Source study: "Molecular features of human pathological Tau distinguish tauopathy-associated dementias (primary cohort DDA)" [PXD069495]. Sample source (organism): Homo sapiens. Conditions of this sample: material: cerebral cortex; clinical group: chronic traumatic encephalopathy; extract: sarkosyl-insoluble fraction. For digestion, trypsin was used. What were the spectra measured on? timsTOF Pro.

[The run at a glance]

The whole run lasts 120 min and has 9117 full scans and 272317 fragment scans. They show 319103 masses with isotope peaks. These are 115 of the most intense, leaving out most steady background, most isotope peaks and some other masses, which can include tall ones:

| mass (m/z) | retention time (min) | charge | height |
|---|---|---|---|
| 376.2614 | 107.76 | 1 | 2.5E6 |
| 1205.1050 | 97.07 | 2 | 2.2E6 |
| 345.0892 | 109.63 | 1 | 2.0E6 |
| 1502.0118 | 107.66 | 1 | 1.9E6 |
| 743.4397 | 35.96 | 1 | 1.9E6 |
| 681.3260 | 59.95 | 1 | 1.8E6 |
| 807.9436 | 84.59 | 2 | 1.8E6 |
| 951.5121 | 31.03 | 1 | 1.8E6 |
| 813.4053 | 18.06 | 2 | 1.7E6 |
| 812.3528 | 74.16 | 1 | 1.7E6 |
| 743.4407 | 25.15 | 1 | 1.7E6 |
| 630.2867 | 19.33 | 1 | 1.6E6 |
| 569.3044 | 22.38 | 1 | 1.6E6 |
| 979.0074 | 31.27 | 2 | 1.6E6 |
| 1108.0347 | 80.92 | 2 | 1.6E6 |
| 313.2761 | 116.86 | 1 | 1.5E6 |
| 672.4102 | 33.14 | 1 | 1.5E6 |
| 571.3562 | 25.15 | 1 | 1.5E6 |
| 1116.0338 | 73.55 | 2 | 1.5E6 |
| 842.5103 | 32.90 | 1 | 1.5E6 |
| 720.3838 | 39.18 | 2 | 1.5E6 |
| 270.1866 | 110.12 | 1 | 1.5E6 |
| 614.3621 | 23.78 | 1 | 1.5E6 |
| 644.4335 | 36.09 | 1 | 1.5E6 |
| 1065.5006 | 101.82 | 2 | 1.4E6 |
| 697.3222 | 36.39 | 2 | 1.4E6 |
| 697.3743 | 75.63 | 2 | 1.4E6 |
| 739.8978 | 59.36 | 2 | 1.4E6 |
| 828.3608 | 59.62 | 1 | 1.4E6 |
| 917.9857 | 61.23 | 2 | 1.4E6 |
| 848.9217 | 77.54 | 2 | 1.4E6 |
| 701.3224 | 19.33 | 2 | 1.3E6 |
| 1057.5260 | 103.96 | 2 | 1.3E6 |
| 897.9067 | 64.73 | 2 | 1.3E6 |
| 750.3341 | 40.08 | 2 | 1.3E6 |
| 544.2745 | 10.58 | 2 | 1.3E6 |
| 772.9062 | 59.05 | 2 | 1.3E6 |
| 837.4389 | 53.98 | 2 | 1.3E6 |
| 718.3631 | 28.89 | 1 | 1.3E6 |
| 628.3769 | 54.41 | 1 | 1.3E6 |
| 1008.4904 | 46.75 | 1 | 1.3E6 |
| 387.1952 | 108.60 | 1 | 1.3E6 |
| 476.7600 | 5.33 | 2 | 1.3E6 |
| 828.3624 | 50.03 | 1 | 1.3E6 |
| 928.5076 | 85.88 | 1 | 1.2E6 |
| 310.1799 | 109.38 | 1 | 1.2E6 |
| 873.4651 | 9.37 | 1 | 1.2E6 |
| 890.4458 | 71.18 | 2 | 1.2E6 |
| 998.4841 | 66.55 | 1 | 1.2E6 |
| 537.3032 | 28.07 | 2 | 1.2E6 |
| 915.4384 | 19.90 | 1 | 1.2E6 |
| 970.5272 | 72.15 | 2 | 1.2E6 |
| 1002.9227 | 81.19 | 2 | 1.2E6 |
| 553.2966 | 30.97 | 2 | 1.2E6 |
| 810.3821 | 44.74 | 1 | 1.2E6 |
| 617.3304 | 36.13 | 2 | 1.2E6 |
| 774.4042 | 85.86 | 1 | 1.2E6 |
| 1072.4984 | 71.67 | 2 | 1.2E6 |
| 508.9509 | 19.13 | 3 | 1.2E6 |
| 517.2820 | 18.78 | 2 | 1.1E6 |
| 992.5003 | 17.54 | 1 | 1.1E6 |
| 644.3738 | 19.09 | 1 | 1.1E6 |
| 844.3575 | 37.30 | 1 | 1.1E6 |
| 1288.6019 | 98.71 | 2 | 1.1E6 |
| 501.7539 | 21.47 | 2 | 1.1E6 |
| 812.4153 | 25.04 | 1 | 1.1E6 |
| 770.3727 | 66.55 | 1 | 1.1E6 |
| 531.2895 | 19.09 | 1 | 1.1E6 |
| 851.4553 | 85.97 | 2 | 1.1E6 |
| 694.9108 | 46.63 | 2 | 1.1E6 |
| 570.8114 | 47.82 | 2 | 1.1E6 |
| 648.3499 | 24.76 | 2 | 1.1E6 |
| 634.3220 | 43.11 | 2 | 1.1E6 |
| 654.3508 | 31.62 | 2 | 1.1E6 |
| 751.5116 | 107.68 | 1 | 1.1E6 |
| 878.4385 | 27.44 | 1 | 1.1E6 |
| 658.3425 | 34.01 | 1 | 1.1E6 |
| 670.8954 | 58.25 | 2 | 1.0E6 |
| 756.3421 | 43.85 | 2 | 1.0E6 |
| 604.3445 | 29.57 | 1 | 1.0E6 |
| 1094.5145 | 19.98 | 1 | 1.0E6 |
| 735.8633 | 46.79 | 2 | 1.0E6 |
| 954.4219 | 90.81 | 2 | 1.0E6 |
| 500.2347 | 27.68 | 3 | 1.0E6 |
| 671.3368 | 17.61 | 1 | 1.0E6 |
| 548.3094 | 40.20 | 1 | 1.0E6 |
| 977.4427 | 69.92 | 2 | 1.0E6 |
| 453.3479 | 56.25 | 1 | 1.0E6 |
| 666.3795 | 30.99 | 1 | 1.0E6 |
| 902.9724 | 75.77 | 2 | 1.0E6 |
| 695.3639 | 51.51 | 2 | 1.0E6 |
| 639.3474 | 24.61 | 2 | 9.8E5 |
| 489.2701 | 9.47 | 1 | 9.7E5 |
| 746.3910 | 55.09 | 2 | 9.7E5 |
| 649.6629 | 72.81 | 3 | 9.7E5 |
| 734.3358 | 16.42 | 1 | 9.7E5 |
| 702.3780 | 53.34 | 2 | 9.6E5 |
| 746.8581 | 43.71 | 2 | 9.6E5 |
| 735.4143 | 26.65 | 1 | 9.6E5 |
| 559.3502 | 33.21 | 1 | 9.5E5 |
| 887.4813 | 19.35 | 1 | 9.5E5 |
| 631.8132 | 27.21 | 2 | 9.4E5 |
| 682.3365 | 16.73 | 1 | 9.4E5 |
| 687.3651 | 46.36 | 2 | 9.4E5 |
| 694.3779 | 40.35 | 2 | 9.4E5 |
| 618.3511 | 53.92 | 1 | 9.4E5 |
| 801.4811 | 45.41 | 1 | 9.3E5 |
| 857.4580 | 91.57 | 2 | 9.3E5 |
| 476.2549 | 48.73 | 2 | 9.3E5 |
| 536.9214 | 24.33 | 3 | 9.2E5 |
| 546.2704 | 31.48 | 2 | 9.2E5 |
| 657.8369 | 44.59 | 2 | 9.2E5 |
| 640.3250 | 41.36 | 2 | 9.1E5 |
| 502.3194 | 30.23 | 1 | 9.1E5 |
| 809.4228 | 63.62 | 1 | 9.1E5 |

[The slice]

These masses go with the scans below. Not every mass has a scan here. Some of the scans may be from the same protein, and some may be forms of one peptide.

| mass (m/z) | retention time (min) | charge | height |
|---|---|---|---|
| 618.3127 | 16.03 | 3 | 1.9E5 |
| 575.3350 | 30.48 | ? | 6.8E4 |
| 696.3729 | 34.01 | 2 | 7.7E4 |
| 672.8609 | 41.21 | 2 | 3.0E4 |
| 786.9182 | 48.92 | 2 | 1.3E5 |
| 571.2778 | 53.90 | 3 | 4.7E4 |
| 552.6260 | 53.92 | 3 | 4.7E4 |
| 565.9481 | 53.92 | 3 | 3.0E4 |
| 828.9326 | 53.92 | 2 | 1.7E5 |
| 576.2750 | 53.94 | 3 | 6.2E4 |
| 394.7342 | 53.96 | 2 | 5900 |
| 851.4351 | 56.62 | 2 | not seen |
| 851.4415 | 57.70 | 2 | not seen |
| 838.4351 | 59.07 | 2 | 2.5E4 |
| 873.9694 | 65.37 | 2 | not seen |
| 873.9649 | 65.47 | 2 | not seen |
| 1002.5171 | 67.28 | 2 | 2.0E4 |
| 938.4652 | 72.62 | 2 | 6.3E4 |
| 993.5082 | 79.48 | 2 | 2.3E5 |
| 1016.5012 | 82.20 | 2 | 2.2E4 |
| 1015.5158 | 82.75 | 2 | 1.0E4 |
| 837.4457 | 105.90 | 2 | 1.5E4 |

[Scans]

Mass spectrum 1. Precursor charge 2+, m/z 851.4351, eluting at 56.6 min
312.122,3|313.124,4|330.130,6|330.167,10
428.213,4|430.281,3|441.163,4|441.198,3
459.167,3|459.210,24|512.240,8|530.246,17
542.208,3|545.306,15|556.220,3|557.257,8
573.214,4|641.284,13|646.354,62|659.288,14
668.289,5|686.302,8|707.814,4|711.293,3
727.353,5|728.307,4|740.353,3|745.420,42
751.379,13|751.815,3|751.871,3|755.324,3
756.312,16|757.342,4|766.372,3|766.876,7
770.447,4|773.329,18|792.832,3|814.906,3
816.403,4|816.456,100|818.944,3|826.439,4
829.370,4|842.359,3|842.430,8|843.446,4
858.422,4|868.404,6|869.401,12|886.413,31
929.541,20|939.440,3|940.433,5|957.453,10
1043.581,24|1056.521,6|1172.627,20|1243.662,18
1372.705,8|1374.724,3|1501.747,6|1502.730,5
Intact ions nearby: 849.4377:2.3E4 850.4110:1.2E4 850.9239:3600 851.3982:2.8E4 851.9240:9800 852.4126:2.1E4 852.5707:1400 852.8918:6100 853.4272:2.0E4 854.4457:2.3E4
Ions assigned: int EEA-H2O 312.12 | int EEA 330.13 | b_3 330.17 | int AENI 428.21 | y_4 430.28 | b_4-H2O 441.20 | b_4 459.21 | b_5-H2O 512.24 | b_5 530.25 | y_5 545.31 | b_6-H2O 641.28 | y_6 646.35 | b_6 659.29 | y_7 745.42 | y_14 2+ 751.38 | b_7-H2O 755.32 | b_7 773.33 | y_8 816.46 | precursor-H2O 2+ 842.43 | a_8 858.42 | b_8-H2O 868.40 | b_8 886.41 | y_9 929.54 | b_9-H2O 939.44 | b_9-NH3 940.43 | b_9 957.45 | y_10 1043.58 | b_10 1056.52 | y_11 1172.63 | y_12 1243.66 | y_13 1372.71 | y_14 1501.75
Ranking:
1) TVEEAENIAVTS(+27.99)GVVR 85%
Source protein: Gamma-synuclein (SNCG, O76070)

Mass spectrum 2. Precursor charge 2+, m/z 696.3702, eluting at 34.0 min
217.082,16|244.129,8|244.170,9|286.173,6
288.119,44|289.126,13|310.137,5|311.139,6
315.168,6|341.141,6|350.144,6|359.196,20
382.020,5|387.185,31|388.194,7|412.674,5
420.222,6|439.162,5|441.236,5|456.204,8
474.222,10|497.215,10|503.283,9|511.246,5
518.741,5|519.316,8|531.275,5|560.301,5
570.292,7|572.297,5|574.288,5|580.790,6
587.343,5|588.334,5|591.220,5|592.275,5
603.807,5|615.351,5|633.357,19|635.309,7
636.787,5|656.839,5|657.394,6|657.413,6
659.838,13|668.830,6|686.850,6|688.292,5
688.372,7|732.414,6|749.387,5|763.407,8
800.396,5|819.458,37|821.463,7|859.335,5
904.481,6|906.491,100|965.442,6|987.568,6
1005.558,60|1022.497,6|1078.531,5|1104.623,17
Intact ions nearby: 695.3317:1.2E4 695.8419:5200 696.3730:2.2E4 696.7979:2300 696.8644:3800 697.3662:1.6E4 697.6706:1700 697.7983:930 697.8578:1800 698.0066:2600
Ions assigned: b_2 217.08 | b_3 288.12 | int VNT 315.17 | b_4 387.19 | y_10 2+ 503.28 | y_5 519.32 | y_12 2+ 588.33 | y_6-H2O 615.35 | y_6 633.36 | y_8 819.46 | y_9 906.49 | y_10 1005.56 | y_11 1104.62
Ranking:
1) SEAVVSSVNTVATK 99%
Source protein: Gamma-synuclein (SNCG, O76070)

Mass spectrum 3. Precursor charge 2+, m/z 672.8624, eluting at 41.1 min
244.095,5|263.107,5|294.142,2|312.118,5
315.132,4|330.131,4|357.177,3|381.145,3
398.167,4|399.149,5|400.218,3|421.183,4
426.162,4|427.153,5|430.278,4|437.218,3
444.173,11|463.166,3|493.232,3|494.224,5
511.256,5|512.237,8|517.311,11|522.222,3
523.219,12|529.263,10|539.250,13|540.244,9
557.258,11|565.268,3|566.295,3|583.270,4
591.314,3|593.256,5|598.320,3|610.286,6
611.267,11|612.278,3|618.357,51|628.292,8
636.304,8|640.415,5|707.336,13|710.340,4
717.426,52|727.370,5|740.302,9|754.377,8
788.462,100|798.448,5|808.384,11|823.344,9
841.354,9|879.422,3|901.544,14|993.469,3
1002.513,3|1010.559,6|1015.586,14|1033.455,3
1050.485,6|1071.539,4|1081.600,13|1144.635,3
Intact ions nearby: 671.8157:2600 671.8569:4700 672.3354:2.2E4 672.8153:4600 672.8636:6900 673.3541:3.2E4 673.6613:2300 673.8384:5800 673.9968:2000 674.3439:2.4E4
Ions assigned: int EN 244.10 | b_3-H2O 312.12 | int AEN 315.13 | b_3 330.13 | int ENI 357.18 | b_4-H2O 426.16 | y_4 430.28 | b_4 444.17 | y_5 517.31 | a_5 529.26 | b_5-H2O 539.25 | b_5 557.26 | b_6-H2O 610.29 | b_6-NH3 611.27 | y_6 618.36 | b_6 628.29 | b_7-NH3 710.34 | y_7 717.43 | b_7 727.37 | y_8 788.46 | y_9 901.54 | y_10 1015.59 | b_11 1071.54 | y_11 1144.64
Ranking:
1) EAENIAVTSGVVR 99%
Source protein: Gamma-synuclein (SNCG, O76070)

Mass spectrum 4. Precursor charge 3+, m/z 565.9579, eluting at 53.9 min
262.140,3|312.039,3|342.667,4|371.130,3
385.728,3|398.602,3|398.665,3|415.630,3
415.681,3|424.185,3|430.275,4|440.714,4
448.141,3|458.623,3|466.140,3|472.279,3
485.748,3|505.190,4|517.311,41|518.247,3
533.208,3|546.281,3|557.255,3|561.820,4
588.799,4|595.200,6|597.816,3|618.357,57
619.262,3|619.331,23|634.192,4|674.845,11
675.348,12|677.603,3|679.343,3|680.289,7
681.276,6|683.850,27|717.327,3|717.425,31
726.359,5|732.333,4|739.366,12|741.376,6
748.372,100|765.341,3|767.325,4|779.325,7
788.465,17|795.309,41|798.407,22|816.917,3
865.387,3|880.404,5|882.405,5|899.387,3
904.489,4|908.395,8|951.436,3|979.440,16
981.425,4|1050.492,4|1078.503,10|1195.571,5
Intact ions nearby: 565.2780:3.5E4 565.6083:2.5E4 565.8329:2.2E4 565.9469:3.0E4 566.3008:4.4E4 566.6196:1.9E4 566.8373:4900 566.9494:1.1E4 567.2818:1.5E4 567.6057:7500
Compared with scan 3, the neutral mass is about 351.14 Da heavier. Shared peaks include scan 3's y_4, y_5, y_6, y_7 and y_8. Shifted by that mass: scan 3's b_3 to 681.28 (b_6 here), b_4 to 795.31 (b_7 here), b_5 to 908.40 (b_8 here), b_6 to 979.44 (b_9 here), b_7 to 1078.50 (b_10 here).
Ions assigned: y_8-H2O 2+ 385.73 | y_4 430.28 | y_5 517.31 | y_6 618.36 | y_12 2+ 619.33 | y_13-H2O 2+ 674.85 | y_13-NH3 2+ 675.35 | b_6 681.28 | y_13 2+ 683.85 | y_7 717.43 | y_14-H2O 2+ 739.37 | y_14 2+ 748.37 | y_8 788.47 | b_7 795.31 | a_8 880.40 | b_8 908.40 | a_9 951.44 | b_9 979.44 | b_10 1078.50
Ranking:
1) TVEEAENIAVTSGVVR with a sodium ion in place of a proton (+21.982 Da) (unlocalised) 90%
Source protein: Gamma-synuclein (SNCG, O76070)

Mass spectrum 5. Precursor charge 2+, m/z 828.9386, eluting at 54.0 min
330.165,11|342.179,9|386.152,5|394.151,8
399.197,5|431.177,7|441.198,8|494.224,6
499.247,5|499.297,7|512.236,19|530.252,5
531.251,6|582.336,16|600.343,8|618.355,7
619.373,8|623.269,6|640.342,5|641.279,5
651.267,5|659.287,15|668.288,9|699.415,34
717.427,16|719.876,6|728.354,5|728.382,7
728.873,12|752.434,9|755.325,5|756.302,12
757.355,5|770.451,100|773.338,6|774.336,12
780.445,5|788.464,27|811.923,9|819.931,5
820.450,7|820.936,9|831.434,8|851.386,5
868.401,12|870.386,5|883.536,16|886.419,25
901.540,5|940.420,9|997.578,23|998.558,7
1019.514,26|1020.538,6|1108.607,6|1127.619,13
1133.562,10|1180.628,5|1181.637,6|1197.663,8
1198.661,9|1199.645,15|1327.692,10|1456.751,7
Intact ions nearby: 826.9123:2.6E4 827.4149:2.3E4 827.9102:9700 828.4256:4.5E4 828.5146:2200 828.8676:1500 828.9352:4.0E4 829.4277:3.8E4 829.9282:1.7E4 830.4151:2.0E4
Ions assigned: b_3 330.17 | b_4-H2O 441.20 | y_5-H2O 499.30 | b_5-H2O 512.24 | b_5 530.25 | y_6-H2O 600.34 | y_6 618.36 | b_6-H2O 641.28 | b_6 659.29 | y_7-H2O 699.42 | y_7 717.43 | y_14-H2O 2+ 719.88 | y_14 2+ 728.87 | b_7 756.30 | y_8-H2O 770.45 | y_8 788.46 | precursor-H2O 2+ 819.93 | b_8-H2O 851.39 | y_9-H2O 883.54 | y_9 901.54 | b_9 940.42 | y_10 998.56 | y_11 1127.62 | y_12-H2O 1180.63 | y_12-NH3 1181.64 | y_12 1198.66 | y_13 1327.69 | y_14 1456.75
Ranking:
1) TVEEAEN(-17.03)IAVTSGVVR 40%
Source protein: Gamma-synuclein (SNCG, O76070), if the peptide is right

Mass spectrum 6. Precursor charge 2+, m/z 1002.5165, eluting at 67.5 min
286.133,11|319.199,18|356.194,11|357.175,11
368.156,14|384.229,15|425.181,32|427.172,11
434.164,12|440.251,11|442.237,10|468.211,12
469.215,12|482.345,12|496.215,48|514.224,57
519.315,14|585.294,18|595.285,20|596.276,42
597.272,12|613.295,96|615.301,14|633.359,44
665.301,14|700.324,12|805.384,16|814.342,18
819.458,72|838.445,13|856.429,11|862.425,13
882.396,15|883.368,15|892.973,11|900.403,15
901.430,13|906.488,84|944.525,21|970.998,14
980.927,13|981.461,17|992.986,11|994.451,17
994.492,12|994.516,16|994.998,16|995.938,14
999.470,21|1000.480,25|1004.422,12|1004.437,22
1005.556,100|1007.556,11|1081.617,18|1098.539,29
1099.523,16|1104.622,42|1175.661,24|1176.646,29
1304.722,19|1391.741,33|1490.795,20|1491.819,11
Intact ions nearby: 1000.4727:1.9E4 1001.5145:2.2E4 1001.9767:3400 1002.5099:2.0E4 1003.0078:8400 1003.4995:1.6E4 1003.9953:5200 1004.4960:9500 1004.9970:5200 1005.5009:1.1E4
Against scan 2, the neutral mass is about 612.29 Da heavier. The peaks in common include that scan's y_5, y_6, y_8, y_9, y_10 and y_11. Moved by the same mass: scan 2's b_3 to 900.40 (b_9 here), b_4 to 999.47 (b_10 here).
Ions assigned: y_3 319.20 | int ANAV 356.19 | b_4-H2O 425.18 | b_5-H2O 496.22 | b_5 514.22 | y_5 519.32 | a_6 585.29 | b_6-H2O 595.29 | b_6 613.30 | y_6 633.36 | b_7 700.32 | y_8 819.46 | y_17 2+ 838.45 | b_9-H2O 882.40 | b_9-NH3 883.37 | b_9 900.40 | y_9 906.49 | b_10-H2O 981.46 | b_10 999.47 | b_10 13C 1000.48 | y_10 1005.56 | b_11 1098.54 | y_11 1104.62 | y_12 1175.66 | y_14 1391.74 | y_15 1490.80
Ranking:
1) EQANAVSEAVVSSVNTVATK 99%
Source protein: Gamma-synuclein (SNCG, O76070)

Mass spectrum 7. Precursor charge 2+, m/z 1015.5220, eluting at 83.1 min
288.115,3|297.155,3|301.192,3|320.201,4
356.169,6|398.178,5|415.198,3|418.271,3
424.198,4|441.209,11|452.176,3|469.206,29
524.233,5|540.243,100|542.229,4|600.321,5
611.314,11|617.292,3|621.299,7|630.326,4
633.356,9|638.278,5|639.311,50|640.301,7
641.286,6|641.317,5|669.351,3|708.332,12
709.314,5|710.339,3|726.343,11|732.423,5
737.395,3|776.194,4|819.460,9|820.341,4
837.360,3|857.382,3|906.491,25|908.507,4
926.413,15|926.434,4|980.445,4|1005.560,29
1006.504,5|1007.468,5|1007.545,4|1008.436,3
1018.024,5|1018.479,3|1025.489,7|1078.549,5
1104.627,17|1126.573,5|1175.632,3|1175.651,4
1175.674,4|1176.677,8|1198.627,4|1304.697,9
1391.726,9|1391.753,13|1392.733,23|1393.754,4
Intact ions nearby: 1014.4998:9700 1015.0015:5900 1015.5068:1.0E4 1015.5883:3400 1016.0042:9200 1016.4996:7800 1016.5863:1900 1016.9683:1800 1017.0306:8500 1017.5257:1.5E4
Compared with scan 6, this peptide measures about 26.01 Da heavier. The peaks in common include that scan's y_6, y_8, y_9, y_10, y_11, y_12 and y_14. Shifted by that mass: scan 6's b_5 to 540.24, b_6 to 639.31, b_7 to 726.34, b_9 to 926.41, b_10 to 1025.49.
Ions assigned: y_3-H2O 301.19 | y_4 418.27 | a_4 441.21 | b_4-NH3 452.18 | b_4 469.21 | b_5 540.24 | a_6 611.31 | b_6-H2O 621.30 | y_6 633.36 | b_6 639.31 | b_7-H2O 708.33 | b_7-NH3 709.31 | b_7 726.34 | y_7 732.42 | y_15-NH3 2+ 737.40 | y_8 819.46 | y_9 906.49 | b_9 926.41 | y_10 1005.56 | precursor-H2O 2+ 1006.50 | b_10-H2O 1007.47 | b_10 1025.49 | y_11 1104.63 | y_12 1175.67 | y_13 1304.70 | y_14 1391.73
Ranking:
1) (+26.02)-EQANAVSEAVVSSVNTVATK 90%
Source protein: Gamma-synuclein (SNCG, O76070)

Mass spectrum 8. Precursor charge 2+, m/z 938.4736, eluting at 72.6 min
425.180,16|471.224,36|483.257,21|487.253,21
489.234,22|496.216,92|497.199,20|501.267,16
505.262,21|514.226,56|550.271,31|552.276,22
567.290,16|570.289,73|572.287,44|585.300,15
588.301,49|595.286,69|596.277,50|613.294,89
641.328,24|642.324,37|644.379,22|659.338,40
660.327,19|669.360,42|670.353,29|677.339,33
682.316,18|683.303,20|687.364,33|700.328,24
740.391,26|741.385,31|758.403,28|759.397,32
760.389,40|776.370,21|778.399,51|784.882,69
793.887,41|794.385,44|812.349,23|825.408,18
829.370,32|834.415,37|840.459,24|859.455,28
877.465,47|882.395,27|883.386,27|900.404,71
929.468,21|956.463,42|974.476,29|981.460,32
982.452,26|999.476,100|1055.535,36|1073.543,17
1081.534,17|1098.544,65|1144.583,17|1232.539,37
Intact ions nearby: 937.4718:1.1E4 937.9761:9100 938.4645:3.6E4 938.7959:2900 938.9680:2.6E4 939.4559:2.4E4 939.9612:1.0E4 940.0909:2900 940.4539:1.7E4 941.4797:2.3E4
Compared with scan 6, the neutral mass is about 128.09 Da lighter. Shared peaks include scan 6's b_5, b_6, b_7, b_9, b_10 and b_11. Moved by the same mass: scan 6's y_6 to 505.26 (y_5 here), y_9 to 778.40 (y_8 here), y_10 to 877.47 (y_9 here).
Ions assigned: b_4-H2O 425.18 | y_5-H2O 487.25 | b_5-H2O 496.22 | b_5-NH3 497.20 | y_5 505.26 | b_5 514.23 | a_6 585.30 | b_6-H2O 595.29 | b_6 613.29 | b_7-H2O 682.32 | b_7-NH3 683.30 | b_7 700.33 | y_8-H2O 760.39 | y_8 778.40 | b_8-NH3 812.35 | b_8 829.37 | y_9-H2O 859.46 | y_9 877.47 | b_9-H2O 882.40 | b_9-NH3 883.39 | b_9 900.40 | precursor-H2O 2+ 929.47 | b_10-H2O 981.46 | b_10-NH3 982.45 | b_10 999.48 | b_11 1098.54
Ranking:
1) EQANAVSEAVVSSVNTVAT 90%
Source protein: Gamma-synuclein (SNCG, O76070)

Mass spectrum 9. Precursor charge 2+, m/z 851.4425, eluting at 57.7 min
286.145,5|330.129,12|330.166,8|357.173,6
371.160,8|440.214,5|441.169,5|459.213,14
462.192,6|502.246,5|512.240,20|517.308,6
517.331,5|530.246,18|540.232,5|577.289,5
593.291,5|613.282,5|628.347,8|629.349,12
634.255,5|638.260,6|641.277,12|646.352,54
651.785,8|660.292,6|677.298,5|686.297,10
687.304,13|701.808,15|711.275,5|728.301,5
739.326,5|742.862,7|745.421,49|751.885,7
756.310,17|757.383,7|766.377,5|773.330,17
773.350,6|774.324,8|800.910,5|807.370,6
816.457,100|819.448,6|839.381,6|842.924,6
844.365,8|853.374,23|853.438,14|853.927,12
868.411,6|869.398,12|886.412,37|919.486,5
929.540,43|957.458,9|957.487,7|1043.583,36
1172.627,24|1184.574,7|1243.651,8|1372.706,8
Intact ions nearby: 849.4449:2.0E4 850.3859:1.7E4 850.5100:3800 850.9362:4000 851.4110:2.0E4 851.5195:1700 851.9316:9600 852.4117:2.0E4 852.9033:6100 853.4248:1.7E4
The same precursor as scan 1. A modification may sit on another residue here, which would move the fragments between the two sites. Shared peaks include that scan's b_9, y_6, y_7, y_8, y_9, y_10, y_11 and y_13.
Ions assigned: int EEA 330.13 | b_3 330.17 | b_4 459.21 | b_5-H2O 512.24 | y_5 517.31 | b_5 530.25 | y_6-H2O 628.35 | b_6-H2O 641.28 | y_6 646.35 | y_14-NH3 2+ 742.86 | y_7 745.42 | b_7-NH3 756.31 | b_7 773.33 | y_15 2+ 800.91 | y_8 816.46 | precursor-NH3 2+ 842.92 | b_8-H2O 868.41 | b_8 886.41 | y_9 929.54 | b_9 957.46 | y_10 1043.58 | y_11 1172.63 | y_13 1372.71
Ranking:
1) TVEEAENIAVT(+27.99)SGVVR 80%
2) TVEEAENIAVTS(+27.99)GVVR 10%
Source protein: Gamma-synuclein (SNCG, O76070)

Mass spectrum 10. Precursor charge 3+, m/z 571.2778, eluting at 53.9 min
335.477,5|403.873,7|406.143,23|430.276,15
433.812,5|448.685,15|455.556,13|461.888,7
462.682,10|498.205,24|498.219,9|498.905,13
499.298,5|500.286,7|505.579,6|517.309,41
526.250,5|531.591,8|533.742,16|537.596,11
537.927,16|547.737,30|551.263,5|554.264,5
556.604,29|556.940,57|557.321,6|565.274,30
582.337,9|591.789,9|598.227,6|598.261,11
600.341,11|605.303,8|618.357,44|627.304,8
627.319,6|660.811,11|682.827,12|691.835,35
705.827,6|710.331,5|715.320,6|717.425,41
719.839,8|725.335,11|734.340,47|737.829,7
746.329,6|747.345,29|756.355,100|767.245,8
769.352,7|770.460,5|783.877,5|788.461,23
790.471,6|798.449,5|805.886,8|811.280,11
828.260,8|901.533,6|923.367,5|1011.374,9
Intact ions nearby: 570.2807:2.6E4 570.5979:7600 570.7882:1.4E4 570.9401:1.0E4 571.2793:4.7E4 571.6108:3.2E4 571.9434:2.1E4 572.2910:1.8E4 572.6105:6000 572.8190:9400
Compared with scan 4, the neutral mass is about 15.96 Da heavier. The peaks in common include scan 4's y_4, y_5, y_6, y_7 and y_8. Moved by the same mass, divided by the ion's charge: that scan's b_7 to 811.28, y_12 2+ to 627.32, y_13 2+ to 691.84, y_14 2+ to 756.36.
Ions assigned: y_4 430.28 | y_5-H2O 499.30 | y_5-NH3 500.29 | y_5 517.31 | y_15 3+ 537.60 | y_15 3+ 13C 537.93 | precursor-H2O 3+ 565.27 | y_11 2+ 591.79 | y_6-H2O 600.34 | y_6 618.36 | y_12 2+ 627.32 | y_13-H2O 2+ 682.83 | y_13 2+ 691.84 | y_7 717.43 | y_14-H2O 2+ 747.35 | y_14 2+ 756.36 | y_8-H2O 770.46 | y_8 788.46 | y_15 2+ 805.89 | b_7 811.28 | y_9 901.53
Ranking:
1) TVEEAENIAVTSGVVR with a calcium ion in place of two protons (+37.947 Da) (unlocalised) 90%
Source protein: Gamma-synuclein (SNCG, O76070)

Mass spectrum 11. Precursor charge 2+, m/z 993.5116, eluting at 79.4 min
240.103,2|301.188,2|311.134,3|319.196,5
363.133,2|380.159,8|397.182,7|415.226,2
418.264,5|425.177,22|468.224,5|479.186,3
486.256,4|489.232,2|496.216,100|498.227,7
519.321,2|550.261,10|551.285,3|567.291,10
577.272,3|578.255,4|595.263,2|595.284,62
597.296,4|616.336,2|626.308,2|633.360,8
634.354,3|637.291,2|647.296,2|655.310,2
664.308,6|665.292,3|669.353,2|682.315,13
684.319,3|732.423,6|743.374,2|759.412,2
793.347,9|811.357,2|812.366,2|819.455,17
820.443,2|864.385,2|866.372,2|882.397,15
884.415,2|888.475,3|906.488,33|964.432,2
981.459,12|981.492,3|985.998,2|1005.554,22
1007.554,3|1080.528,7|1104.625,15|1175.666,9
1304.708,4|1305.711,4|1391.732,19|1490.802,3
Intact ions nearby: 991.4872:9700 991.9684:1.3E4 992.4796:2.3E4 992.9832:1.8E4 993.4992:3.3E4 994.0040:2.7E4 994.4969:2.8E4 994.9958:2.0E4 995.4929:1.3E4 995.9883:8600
Compared with scan 6, this peptide measures about 18.01 Da lighter. The peaks in common include scan 6's y_6, y_8, y_9, y_10, y_11, y_12, y_14 and y_15. Moved by the same mass: scan 6's b_5 to 496.22, b_6 to 595.28, b_7 to 682.32, b_9 to 882.40, b_10 to 981.46.
Ions assigned: y_3-H2O 301.19 | b_3 311.13 | y_3 319.20 | a_4 397.18 | y_4 418.26 | b_4 425.18 | b_5-NH3 479.19 | b_5 496.22 | a_6 567.29 | b_6-H2O 577.27 | b_6-NH3 578.26 | b_6 595.28 | y_6-NH3 616.34 | y_6 633.36 | b_7-H2O 664.31 | b_7-NH3 665.29 | b_7 682.32 | y_7 732.42 | b_8-H2O 793.35 | b_8 811.36 | y_8 819.46 | b_9-H2O 864.39 | b_9 882.40 | y_9-H2O 888.48 | y_9 906.49 | b_10-NH3 964.43 | b_10 981.46 | y_10 1005.55 | b_11 1080.53 | y_11 1104.63 | y_12 1175.67 | y_13 1304.71 | y_13 13C 1305.71 | y_14 1391.73 | y_15 1490.80
Ranking:
1) (-18.01)-EQANAVSEAVVSSVNTVATK 75%
Source protein: Gamma-synuclein (SNCG, O76070), if the peptide is right

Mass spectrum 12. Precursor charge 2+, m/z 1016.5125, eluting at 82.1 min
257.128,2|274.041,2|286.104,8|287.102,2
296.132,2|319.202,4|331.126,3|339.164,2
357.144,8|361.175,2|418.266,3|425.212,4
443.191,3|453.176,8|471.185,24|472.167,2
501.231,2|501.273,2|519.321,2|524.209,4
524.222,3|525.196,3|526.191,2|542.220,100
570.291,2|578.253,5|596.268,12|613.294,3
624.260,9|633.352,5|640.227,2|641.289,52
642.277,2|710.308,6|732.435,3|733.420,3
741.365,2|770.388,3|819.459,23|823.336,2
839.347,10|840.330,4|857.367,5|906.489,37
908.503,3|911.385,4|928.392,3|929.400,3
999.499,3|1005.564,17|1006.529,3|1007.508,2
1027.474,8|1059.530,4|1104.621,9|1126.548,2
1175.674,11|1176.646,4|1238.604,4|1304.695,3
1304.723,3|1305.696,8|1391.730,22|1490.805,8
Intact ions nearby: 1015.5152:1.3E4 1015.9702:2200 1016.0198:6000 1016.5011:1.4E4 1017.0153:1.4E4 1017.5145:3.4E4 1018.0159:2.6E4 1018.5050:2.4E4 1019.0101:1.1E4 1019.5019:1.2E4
Relative to scan 6, this peptide measures about 27.99 Da heavier. The peaks in common include that scan's y_6, y_8, y_9, y_10, y_11, y_12, y_14 and y_15. Shifted by that mass: scan 6's b_5 to 542.22, b_6 to 641.29, b_9 to 928.39, b_10 to 1027.47, b_11 to 1126.55.
Ions assigned: b_2 286.10 | y_3 319.20 | b_3 357.14 | y_4 418.27 | a_4 443.19 | b_4-H2O 453.18 | b_4 471.19 | y_5 519.32 | b_5-H2O 524.21 | b_5-NH3 525.20 | b_5 542.22 | a_6 613.29 | b_6-NH3 624.26 | y_6 633.35 | b_6 641.29 | b_7-H2O 710.31 | y_7 732.44 | y_8 819.46 | b_8-H2O 839.35 | b_8-NH3 840.33 | b_8 857.37 | y_9 906.49 | b_9-NH3 911.39 | b_9 928.39 | b_9 13C 929.40 | y_10 1005.56 | precursor-H2O 2+ 1007.51 | b_10 1027.47 | y_11 1104.62 | b_11 1126.55 | y_12 1175.67 | y_13 1304.70 | y_14 1391.73 | y_15 1490.81
Ranking:
1) (+27.99)-EQANAVSEAVVSSVNTVATK 90%
Source protein: Gamma-synuclein (SNCG, O76070)

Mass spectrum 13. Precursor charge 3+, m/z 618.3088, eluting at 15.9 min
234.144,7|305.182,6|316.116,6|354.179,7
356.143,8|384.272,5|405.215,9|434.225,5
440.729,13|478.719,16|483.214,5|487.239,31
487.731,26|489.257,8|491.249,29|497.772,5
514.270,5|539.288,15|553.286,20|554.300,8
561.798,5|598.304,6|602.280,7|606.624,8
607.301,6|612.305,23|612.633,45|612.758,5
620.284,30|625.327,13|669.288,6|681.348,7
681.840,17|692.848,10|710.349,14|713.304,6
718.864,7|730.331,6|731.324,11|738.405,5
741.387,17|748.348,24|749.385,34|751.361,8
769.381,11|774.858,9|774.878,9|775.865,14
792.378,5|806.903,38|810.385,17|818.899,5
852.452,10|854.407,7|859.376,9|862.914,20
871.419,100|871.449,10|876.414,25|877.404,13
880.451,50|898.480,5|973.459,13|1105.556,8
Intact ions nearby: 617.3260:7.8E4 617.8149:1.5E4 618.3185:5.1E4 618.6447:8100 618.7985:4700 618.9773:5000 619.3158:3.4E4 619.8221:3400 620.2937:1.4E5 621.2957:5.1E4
Ions assigned: no assignments
Ranking: unassigned

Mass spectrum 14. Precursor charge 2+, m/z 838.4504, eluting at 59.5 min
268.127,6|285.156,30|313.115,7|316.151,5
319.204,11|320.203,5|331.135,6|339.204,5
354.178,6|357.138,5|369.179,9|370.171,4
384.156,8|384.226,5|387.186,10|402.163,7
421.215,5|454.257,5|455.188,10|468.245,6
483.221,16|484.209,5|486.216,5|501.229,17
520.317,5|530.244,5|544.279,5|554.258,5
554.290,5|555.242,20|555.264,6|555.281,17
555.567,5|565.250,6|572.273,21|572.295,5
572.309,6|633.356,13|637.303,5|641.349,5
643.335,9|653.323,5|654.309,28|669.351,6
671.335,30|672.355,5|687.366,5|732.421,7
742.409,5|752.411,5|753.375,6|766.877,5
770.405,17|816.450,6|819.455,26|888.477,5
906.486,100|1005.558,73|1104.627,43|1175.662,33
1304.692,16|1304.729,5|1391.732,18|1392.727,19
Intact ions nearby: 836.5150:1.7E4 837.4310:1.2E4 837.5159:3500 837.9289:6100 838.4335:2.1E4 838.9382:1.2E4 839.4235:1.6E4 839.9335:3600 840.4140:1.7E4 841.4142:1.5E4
Compared with scan 2, this peptide measures about 284.16 Da heavier. The peaks in common include scan 2's y_6, y_8, y_9, y_10 and y_11. Shifted by that mass: scan 2's b_3 to 572.27 (b_6 here), b_4 to 671.34 (b_7 here).
Ions assigned: b_3-NH3 268.13 | b_3 285.16 | int VSE 316.15 | b_4-H2O 354.18 | int AVSE 387.19 | b_5-H2O 483.22 | b_5-NH3 484.21 | b_5 501.23 | b_6-H2O 554.26 | b_6-NH3 555.24 | b_6 572.27 | y_6 633.36 | a_7 643.34 | b_7-H2O 653.32 | b_7-NH3 654.31 | b_7 671.34 | y_14-H2O 2+ 687.37 | y_7 732.42 | a_8 742.41 | b_8-NH3 753.38 | b_8 770.41 | y_8 819.46 | y_9-H2O 888.48 | y_9 906.49 | y_10 1005.56 | y_11 1104.63 | y_12 1175.66 | y_13 1304.69 | y_14 1391.73 | y_14 13C 1392.73
Ranking:
1) NAVSEAVVSSVNTVATK 99%
Source protein: Gamma-synuclein (SNCG, O76070)

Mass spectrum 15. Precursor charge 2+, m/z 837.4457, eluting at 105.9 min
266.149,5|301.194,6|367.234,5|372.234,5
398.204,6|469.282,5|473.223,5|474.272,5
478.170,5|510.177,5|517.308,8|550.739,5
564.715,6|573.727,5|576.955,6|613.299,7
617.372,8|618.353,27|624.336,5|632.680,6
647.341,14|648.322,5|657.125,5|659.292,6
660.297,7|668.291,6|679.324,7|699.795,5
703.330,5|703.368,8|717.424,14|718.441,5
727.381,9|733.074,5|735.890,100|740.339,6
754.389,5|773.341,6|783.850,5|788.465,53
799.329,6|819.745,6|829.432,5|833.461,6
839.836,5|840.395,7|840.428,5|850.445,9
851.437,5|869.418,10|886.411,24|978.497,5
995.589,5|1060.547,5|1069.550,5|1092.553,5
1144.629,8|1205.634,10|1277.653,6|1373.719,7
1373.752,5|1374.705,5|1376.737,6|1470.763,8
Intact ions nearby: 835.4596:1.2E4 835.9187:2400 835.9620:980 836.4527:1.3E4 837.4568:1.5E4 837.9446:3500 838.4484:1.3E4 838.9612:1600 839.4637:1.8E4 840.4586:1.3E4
Relative to scan 4, the neutral mass is about 21.98 Da lighter. Recurring here: that scan's y_5, y_6, y_7 and y_8. Moved by the same mass: that scan's b_6 to 659.29, b_7 to 773.34, b_8 to 886.41.
Ions assigned: y_5 517.31 | y_6 618.35 | b_6 659.29 | y_7 717.42 | b_7 773.34 | y_8 788.47 | b_8 886.41 | y_11 1144.63
Ranking:
1) TVEEAENIAVTSGVVR 90%
Source protein: Gamma-synuclein (SNCG, O76070)

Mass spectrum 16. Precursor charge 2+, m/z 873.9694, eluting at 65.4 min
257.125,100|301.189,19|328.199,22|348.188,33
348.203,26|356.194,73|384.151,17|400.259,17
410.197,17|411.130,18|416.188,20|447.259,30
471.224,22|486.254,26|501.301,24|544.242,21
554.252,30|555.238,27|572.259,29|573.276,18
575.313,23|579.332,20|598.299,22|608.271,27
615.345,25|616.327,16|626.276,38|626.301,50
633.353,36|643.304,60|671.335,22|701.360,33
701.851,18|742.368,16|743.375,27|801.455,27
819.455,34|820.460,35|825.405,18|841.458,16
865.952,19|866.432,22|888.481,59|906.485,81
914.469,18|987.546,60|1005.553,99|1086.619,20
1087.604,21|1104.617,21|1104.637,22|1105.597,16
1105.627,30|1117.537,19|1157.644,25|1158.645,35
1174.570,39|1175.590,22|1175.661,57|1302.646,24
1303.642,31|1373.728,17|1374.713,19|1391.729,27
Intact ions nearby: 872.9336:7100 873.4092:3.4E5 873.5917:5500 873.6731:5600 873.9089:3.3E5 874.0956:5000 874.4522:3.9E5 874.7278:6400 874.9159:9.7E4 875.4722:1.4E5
Against scan 14, this peptide measures about 71.04 Da heavier. Recurring here: that scan's y_6, y_8, y_9, y_10, y_11, y_12 and y_14. Moved by the same mass: scan 14's b_3 to 356.19 (b_4 here), b_5 to 572.26 (b_6 here), b_6 to 643.30 (b_7 here), b_7 to 742.37 (b_8 here).
Ions assigned: b_3 257.13 | y_3-H2O 301.19 | a_4 328.20 | b_4 356.19 | y_4-H2O 400.26 | y_5-H2O 501.30 | b_6-H2O 554.25 | b_6-NH3 555.24 | b_6 572.26 | y_12-H2O 2+ 579.33 | y_6-H2O 615.35 | y_6-NH3 616.33 | b_7-NH3 626.28 | y_6 633.35 | b_7 643.30 | b_8 742.37 | y_8-H2O 801.46 | y_8 819.46 | y_8 13C 820.46 | y_9-H2O 888.48 | y_9 906.49 | y_10-H2O 987.55 | y_10 1005.55 | y_11-H2O 1086.62 | y_11-NH3 1087.60 | y_11 1104.62 | y_12-H2O 1157.64 | y_12-NH3 1158.65 | y_12 1175.66 | y_14-H2O 1373.73 | y_14-NH3 1374.71 | y_14 1391.73
Ranking:
1) ANAVSEAVVSSVNTVATK 90%
Source protein: Gamma-synuclein (SNCG, O76070)

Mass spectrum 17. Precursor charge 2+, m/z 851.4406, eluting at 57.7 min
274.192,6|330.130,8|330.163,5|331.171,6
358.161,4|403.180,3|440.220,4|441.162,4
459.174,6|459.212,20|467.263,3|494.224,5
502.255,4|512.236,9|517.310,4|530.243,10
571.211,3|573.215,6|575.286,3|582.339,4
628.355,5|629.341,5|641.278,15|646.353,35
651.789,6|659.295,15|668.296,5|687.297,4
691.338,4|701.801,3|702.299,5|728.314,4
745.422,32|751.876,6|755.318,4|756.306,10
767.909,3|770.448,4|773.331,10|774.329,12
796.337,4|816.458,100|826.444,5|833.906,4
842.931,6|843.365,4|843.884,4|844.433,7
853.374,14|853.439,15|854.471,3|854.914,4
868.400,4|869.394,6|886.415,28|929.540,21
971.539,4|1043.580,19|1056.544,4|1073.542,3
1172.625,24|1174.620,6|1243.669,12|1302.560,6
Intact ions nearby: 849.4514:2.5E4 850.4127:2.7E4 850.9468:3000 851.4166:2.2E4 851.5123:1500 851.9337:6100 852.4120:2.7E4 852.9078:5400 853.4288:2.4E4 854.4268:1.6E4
The same precursor as scan 1. A modification may sit on another residue here, which would move the fragments between the two sites. Recurring here: scan 1's b_8, y_6, y_7, y_8, y_9, y_10, y_11 and y_12.
Ions assigned: y_2 274.19 | int EEA 330.13 | b_3 330.16 | int VEE 358.16 | int EEAE 459.17 | b_4 459.21 | b_5-H2O 512.24 | y_5 517.31 | b_5 530.24 | b_6-H2O 641.28 | y_6 646.35 | b_6 659.30 | y_7 745.42 | b_7-H2O 755.32 | b_7-NH3 756.31 | b_7 773.33 | y_8 816.46 | precursor-NH3 2+ 842.93 | b_8-H2O 868.40 | b_8-NH3 869.39 | b_8 886.42 | y_9 929.54 | y_10 1043.58 | y_11 1172.63 | y_12 1243.67
Ranking:
1) TVEEAENIAVT(+27.99)SGVVR 85%
2) TVEEAENIAVTS(+27.99)GVVR 5%
Source protein: Gamma-synuclein (SNCG, O76070)

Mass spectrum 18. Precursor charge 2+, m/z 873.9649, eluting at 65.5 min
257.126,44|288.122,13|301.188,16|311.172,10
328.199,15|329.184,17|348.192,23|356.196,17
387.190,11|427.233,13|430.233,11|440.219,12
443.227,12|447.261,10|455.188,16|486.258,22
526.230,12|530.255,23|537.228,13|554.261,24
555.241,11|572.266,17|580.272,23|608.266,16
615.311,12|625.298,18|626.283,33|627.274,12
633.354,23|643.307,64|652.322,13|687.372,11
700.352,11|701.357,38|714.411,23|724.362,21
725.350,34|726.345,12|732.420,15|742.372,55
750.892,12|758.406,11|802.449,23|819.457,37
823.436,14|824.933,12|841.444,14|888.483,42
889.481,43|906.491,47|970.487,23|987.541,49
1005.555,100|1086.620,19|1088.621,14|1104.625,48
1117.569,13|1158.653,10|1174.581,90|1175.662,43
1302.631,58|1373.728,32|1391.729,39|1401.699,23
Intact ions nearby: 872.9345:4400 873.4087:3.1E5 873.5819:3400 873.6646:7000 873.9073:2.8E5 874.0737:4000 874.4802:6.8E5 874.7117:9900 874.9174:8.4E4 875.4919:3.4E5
Same precursor as scan 16 and at about the same time. The peaks in common include that scan's b_8, y_6, y_8, y_9, y_10, y_11, y_12 and y_14.
Ions assigned: b_3 257.13 | y_3-H2O 301.19 | a_4 328.20 | b_4 356.20 | int AVSE 387.19 | b_5 443.23 | b_6-H2O 554.26 | b_6-NH3 555.24 | b_6 572.27 | a_7 615.31 | b_7-H2O 625.30 | b_7-NH3 626.28 | y_6 633.35 | b_7 643.31 | y_14-H2O 2+ 687.37 | y_7-H2O 714.41 | b_8-H2O 724.36 | b_8-NH3 725.35 | y_7 732.42 | b_8 742.37 | y_8 819.46 | b_9-H2O 823.44 | b_9 841.44 | y_9-H2O 888.48 | y_9-H2O 13C 889.48 | y_9 906.49 | y_10-H2O 987.54 | y_10 1005.56 | y_11-H2O 1086.62 | y_11 1104.63 | y_12-NH3 1158.65 | y_12 1175.66 | y_14-H2O 1373.73 | y_14 1391.73
Ranking:
1) ANAVSEAVVSSVNTVATK 99%
Source protein: Gamma-synuclein (SNCG, O76070)

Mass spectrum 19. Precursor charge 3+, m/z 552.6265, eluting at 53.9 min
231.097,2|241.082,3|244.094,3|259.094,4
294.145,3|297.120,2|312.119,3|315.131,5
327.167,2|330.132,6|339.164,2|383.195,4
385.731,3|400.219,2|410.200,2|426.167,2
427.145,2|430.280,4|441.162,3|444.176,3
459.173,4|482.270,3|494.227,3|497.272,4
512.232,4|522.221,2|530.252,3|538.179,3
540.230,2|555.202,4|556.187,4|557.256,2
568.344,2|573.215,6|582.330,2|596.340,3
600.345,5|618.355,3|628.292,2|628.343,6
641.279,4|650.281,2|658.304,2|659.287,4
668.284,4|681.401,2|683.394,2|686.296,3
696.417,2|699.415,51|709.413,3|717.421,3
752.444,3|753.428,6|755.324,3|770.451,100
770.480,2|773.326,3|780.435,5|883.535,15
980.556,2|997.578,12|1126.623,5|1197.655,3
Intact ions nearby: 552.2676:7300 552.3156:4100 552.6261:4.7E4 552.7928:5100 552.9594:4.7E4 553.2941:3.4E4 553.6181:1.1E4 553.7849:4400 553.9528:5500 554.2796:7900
Ions assigned: no assignments
Ranking: none found

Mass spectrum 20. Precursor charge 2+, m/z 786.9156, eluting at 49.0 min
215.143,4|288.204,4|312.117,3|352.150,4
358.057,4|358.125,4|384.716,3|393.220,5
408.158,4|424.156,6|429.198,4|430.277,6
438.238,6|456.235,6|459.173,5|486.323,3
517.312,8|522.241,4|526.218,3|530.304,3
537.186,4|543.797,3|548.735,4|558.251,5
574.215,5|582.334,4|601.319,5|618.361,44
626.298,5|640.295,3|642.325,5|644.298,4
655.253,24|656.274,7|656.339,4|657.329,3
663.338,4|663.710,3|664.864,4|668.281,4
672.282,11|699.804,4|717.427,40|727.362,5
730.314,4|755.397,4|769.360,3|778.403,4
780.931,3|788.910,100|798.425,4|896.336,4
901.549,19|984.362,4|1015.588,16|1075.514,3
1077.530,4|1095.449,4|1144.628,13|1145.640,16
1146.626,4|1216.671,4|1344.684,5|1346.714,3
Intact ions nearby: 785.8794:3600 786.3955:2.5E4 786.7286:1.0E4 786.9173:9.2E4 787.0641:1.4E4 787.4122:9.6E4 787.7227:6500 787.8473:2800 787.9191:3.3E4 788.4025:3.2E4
Against scan 15, this peptide measures about 101.06 Da lighter. The peaks in common include that scan's y_5, y_6, y_7 and y_11. Shifted by that mass: that scan's b_7 to 672.28 (b_6 here).
Ions assigned: b_4 429.20 | y_4 430.28 | int EEAE 459.17 | y_5 517.31 | b_5 558.25 | y_6 618.36 | b_6-NH3 655.25 | b_6 672.28 | y_7 717.43 | precursor-NH3 2+ 778.40 | y_9 901.55 | y_10 1015.59 | y_11 1144.63 | y_11 13C 1145.64
Ranking:
1) VEEAENIAVTSGVVR 99%
Source protein: Gamma-synuclein (SNCG, O76070)

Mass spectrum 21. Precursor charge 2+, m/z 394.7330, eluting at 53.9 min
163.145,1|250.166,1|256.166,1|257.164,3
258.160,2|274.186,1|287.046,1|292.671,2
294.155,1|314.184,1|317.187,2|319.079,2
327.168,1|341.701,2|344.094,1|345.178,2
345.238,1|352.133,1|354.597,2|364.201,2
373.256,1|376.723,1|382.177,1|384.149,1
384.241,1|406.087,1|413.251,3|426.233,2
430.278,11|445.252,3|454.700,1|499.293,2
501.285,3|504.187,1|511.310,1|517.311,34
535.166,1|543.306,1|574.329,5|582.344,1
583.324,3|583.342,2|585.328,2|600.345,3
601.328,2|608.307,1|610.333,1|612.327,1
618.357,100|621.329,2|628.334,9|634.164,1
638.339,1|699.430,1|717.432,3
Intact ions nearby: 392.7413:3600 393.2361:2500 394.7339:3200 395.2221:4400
Against scan 3, the neutral mass is about 556.26 Da lighter. Shared peaks include scan 3's y_4, y_5, y_6 and y_7.
Ions assigned: int GVV 256.17 | y_2-NH3 257.16 | y_2 274.19 | int VTSG 345.18 | y_3 373.26 | y_4-NH3 413.25 | y_4 430.28 | y_5 517.31 | y_6-H2O 600.35 | y_6-NH3 601.33 | y_6 618.36 | y_7 717.43
Ranking:
1) AVTSGVVR 99%
Source protein: Gamma-synuclein (SNCG, O76070)

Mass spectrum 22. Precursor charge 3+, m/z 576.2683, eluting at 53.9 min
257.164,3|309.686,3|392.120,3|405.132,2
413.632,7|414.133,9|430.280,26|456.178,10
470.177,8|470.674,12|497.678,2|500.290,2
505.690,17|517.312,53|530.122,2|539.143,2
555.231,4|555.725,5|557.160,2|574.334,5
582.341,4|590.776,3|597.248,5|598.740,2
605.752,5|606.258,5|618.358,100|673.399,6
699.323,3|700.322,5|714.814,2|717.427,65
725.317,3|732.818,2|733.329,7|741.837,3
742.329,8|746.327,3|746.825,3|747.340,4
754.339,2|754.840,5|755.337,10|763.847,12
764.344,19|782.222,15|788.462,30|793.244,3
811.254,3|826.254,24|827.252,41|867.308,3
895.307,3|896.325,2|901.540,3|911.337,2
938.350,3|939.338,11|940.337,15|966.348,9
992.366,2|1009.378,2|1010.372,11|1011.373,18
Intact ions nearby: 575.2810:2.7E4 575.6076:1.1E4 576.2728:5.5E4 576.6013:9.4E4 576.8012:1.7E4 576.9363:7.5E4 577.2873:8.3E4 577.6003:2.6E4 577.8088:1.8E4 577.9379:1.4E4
Relative to scan 15, this peptide measures about 52.91 Da heavier. Shared peaks include scan 15's y_5, y_6, y_7 and y_8. Moved by the same mass: scan 15's b_7 to 826.25, b_8 to 939.34.
Ions assigned: y_2-NH3 257.16 | y_6 2+ 309.69 | y_4 430.28 | y_5-NH3 500.29 | y_5 517.31 | y_11-NH3 2+ 590.78 | y_6 618.36 | y_13 2+ 699.32 | y_7 717.43 | y_14-H2O 2+ 754.84 | y_14-NH3 2+ 755.34 | y_14 2+ 763.85 | y_14 2+ 13C 764.34 | y_8 788.46 | b_7 826.25 | y_9 901.54 | a_8 911.34 | b_8 939.34 | b_9-H2O 992.37 | b_9 1010.37
Ranking:
1) TVEEAENIAVTSGVVR with an iron(III) ion in place of three protons (+52.911 Da) (unlocalised) 90%
Source protein: Gamma-synuclein (SNCG, O76070)

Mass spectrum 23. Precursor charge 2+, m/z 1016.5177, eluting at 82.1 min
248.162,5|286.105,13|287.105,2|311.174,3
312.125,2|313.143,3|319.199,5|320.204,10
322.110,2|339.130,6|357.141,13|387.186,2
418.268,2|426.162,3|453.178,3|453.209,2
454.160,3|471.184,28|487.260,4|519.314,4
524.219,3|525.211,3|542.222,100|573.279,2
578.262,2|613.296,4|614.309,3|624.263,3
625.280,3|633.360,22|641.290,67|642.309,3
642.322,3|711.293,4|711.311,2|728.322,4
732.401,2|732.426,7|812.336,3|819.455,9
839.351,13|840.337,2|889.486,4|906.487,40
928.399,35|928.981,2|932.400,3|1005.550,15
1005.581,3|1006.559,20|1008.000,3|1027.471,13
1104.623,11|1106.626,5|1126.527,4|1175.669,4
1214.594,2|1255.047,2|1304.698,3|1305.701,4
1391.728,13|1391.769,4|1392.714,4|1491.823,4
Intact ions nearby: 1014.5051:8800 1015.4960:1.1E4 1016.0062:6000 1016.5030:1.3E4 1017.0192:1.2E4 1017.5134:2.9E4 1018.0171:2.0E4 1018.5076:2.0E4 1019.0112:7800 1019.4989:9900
Same precursor as scan 12 and at about the same time. Shared peaks include that scan's y_7, y_8, y_9, y_10, y_11, y_12, y_13 and y_14.
Ions assigned: y_2 248.16 | b_2 286.11 | y_3 319.20 | b_3-H2O 339.13 | b_3 357.14 | int AVSE 387.19 | y_4 418.27 | b_4-H2O 453.18 | b_4-NH3 454.16 | b_4 471.18 | y_5 519.31 | b_5-H2O 524.22 | b_5 542.22 | a_6 613.30 | b_6-NH3 624.26 | y_6 633.36 | b_6 641.29 | b_7-NH3 711.29 | b_7 728.32 | y_7 732.43 | y_8 819.46 | b_8-H2O 839.35 | b_8-NH3 840.34 | y_9 906.49 | b_9 928.40 | y_19-H2O 2+ 928.98 | y_10 1005.55 | precursor-NH3 2+ 1008.00 | b_10 1027.47 | y_11 1104.62 | b_11 1126.53 | y_12 1175.67 | y_13 1304.70 | y_13 13C 1305.70 | y_14 1391.73
Ranking:
1) (+27.99)-EQANAVSEAVVSSVNTVATK 90%
Source protein: Gamma-synuclein (SNCG, O76070)

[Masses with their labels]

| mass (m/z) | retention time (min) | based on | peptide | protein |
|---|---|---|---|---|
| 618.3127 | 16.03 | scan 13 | not assigned | - |
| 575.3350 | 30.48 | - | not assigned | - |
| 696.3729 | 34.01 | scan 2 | SEAVVSSVNTVATK | SNCG |
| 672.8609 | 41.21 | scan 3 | EAENIAVTSGVVR | SNCG |
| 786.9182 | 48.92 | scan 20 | VEEAENIAVTSGVVR | SNCG |
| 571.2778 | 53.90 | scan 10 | TVEEAENIAVTSGVVR and a calcium ion in place of two protons (+37.947 Da), position not fixed by the fragments | SNCG |
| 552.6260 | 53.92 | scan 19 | not assigned | - |
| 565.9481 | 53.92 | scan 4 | TVEEAENIAVTSGVVR with a sodium ion in place of a proton (+21.982 Da); the site is not settled | SNCG |
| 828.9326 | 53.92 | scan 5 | TVEEAEN(-17.03)IAVTSGVVR (only a guess) | SNCG, if the peptide is right |
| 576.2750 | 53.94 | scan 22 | TVEEAENIAVTSGVVR + an iron(III) ion in place of three protons (+52.911 Da) (site open) | SNCG |
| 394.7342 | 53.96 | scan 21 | AVTSGVVR | SNCG |
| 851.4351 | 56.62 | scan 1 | TVEEAENIAVTS(+27.99)GVVR | SNCG |
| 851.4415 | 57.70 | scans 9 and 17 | TVEEAENIAVT(+27.99)SGVVR (site uncertain) | SNCG |
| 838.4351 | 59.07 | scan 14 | NAVSEAVVSSVNTVATK | SNCG |
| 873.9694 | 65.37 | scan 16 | ANAVSEAVVSSVNTVATK | SNCG |
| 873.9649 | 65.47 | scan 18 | ANAVSEAVVSSVNTVATK | SNCG |
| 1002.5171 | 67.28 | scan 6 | EQANAVSEAVVSSVNTVATK | SNCG |
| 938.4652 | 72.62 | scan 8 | EQANAVSEAVVSSVNTVAT | SNCG |
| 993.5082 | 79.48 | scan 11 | (-18.01)-EQANAVSEAVVSSVNTVATK (uncertain) | SNCG, if the peptide is right |
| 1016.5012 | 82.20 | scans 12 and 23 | (+27.99)-EQANAVSEAVVSSVNTVATK | SNCG |
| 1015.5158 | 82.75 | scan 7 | (+26.02)-EQANAVSEAVVSSVNTVATK | SNCG |
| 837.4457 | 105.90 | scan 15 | TVEEAENIAVTSGVVR | SNCG |

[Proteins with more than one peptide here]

- Scans 1, 2, 3, 4, 6, 7, 8, 9, 10, 12, 14, 15, 16, 17, 18, 20, 21, 22 and 23: 9 peptides of Gamma-synuclein (SNCG, O76070). These scans cover residues 61-96 of its 127 residues. Scans 5 and 11 may belong here too.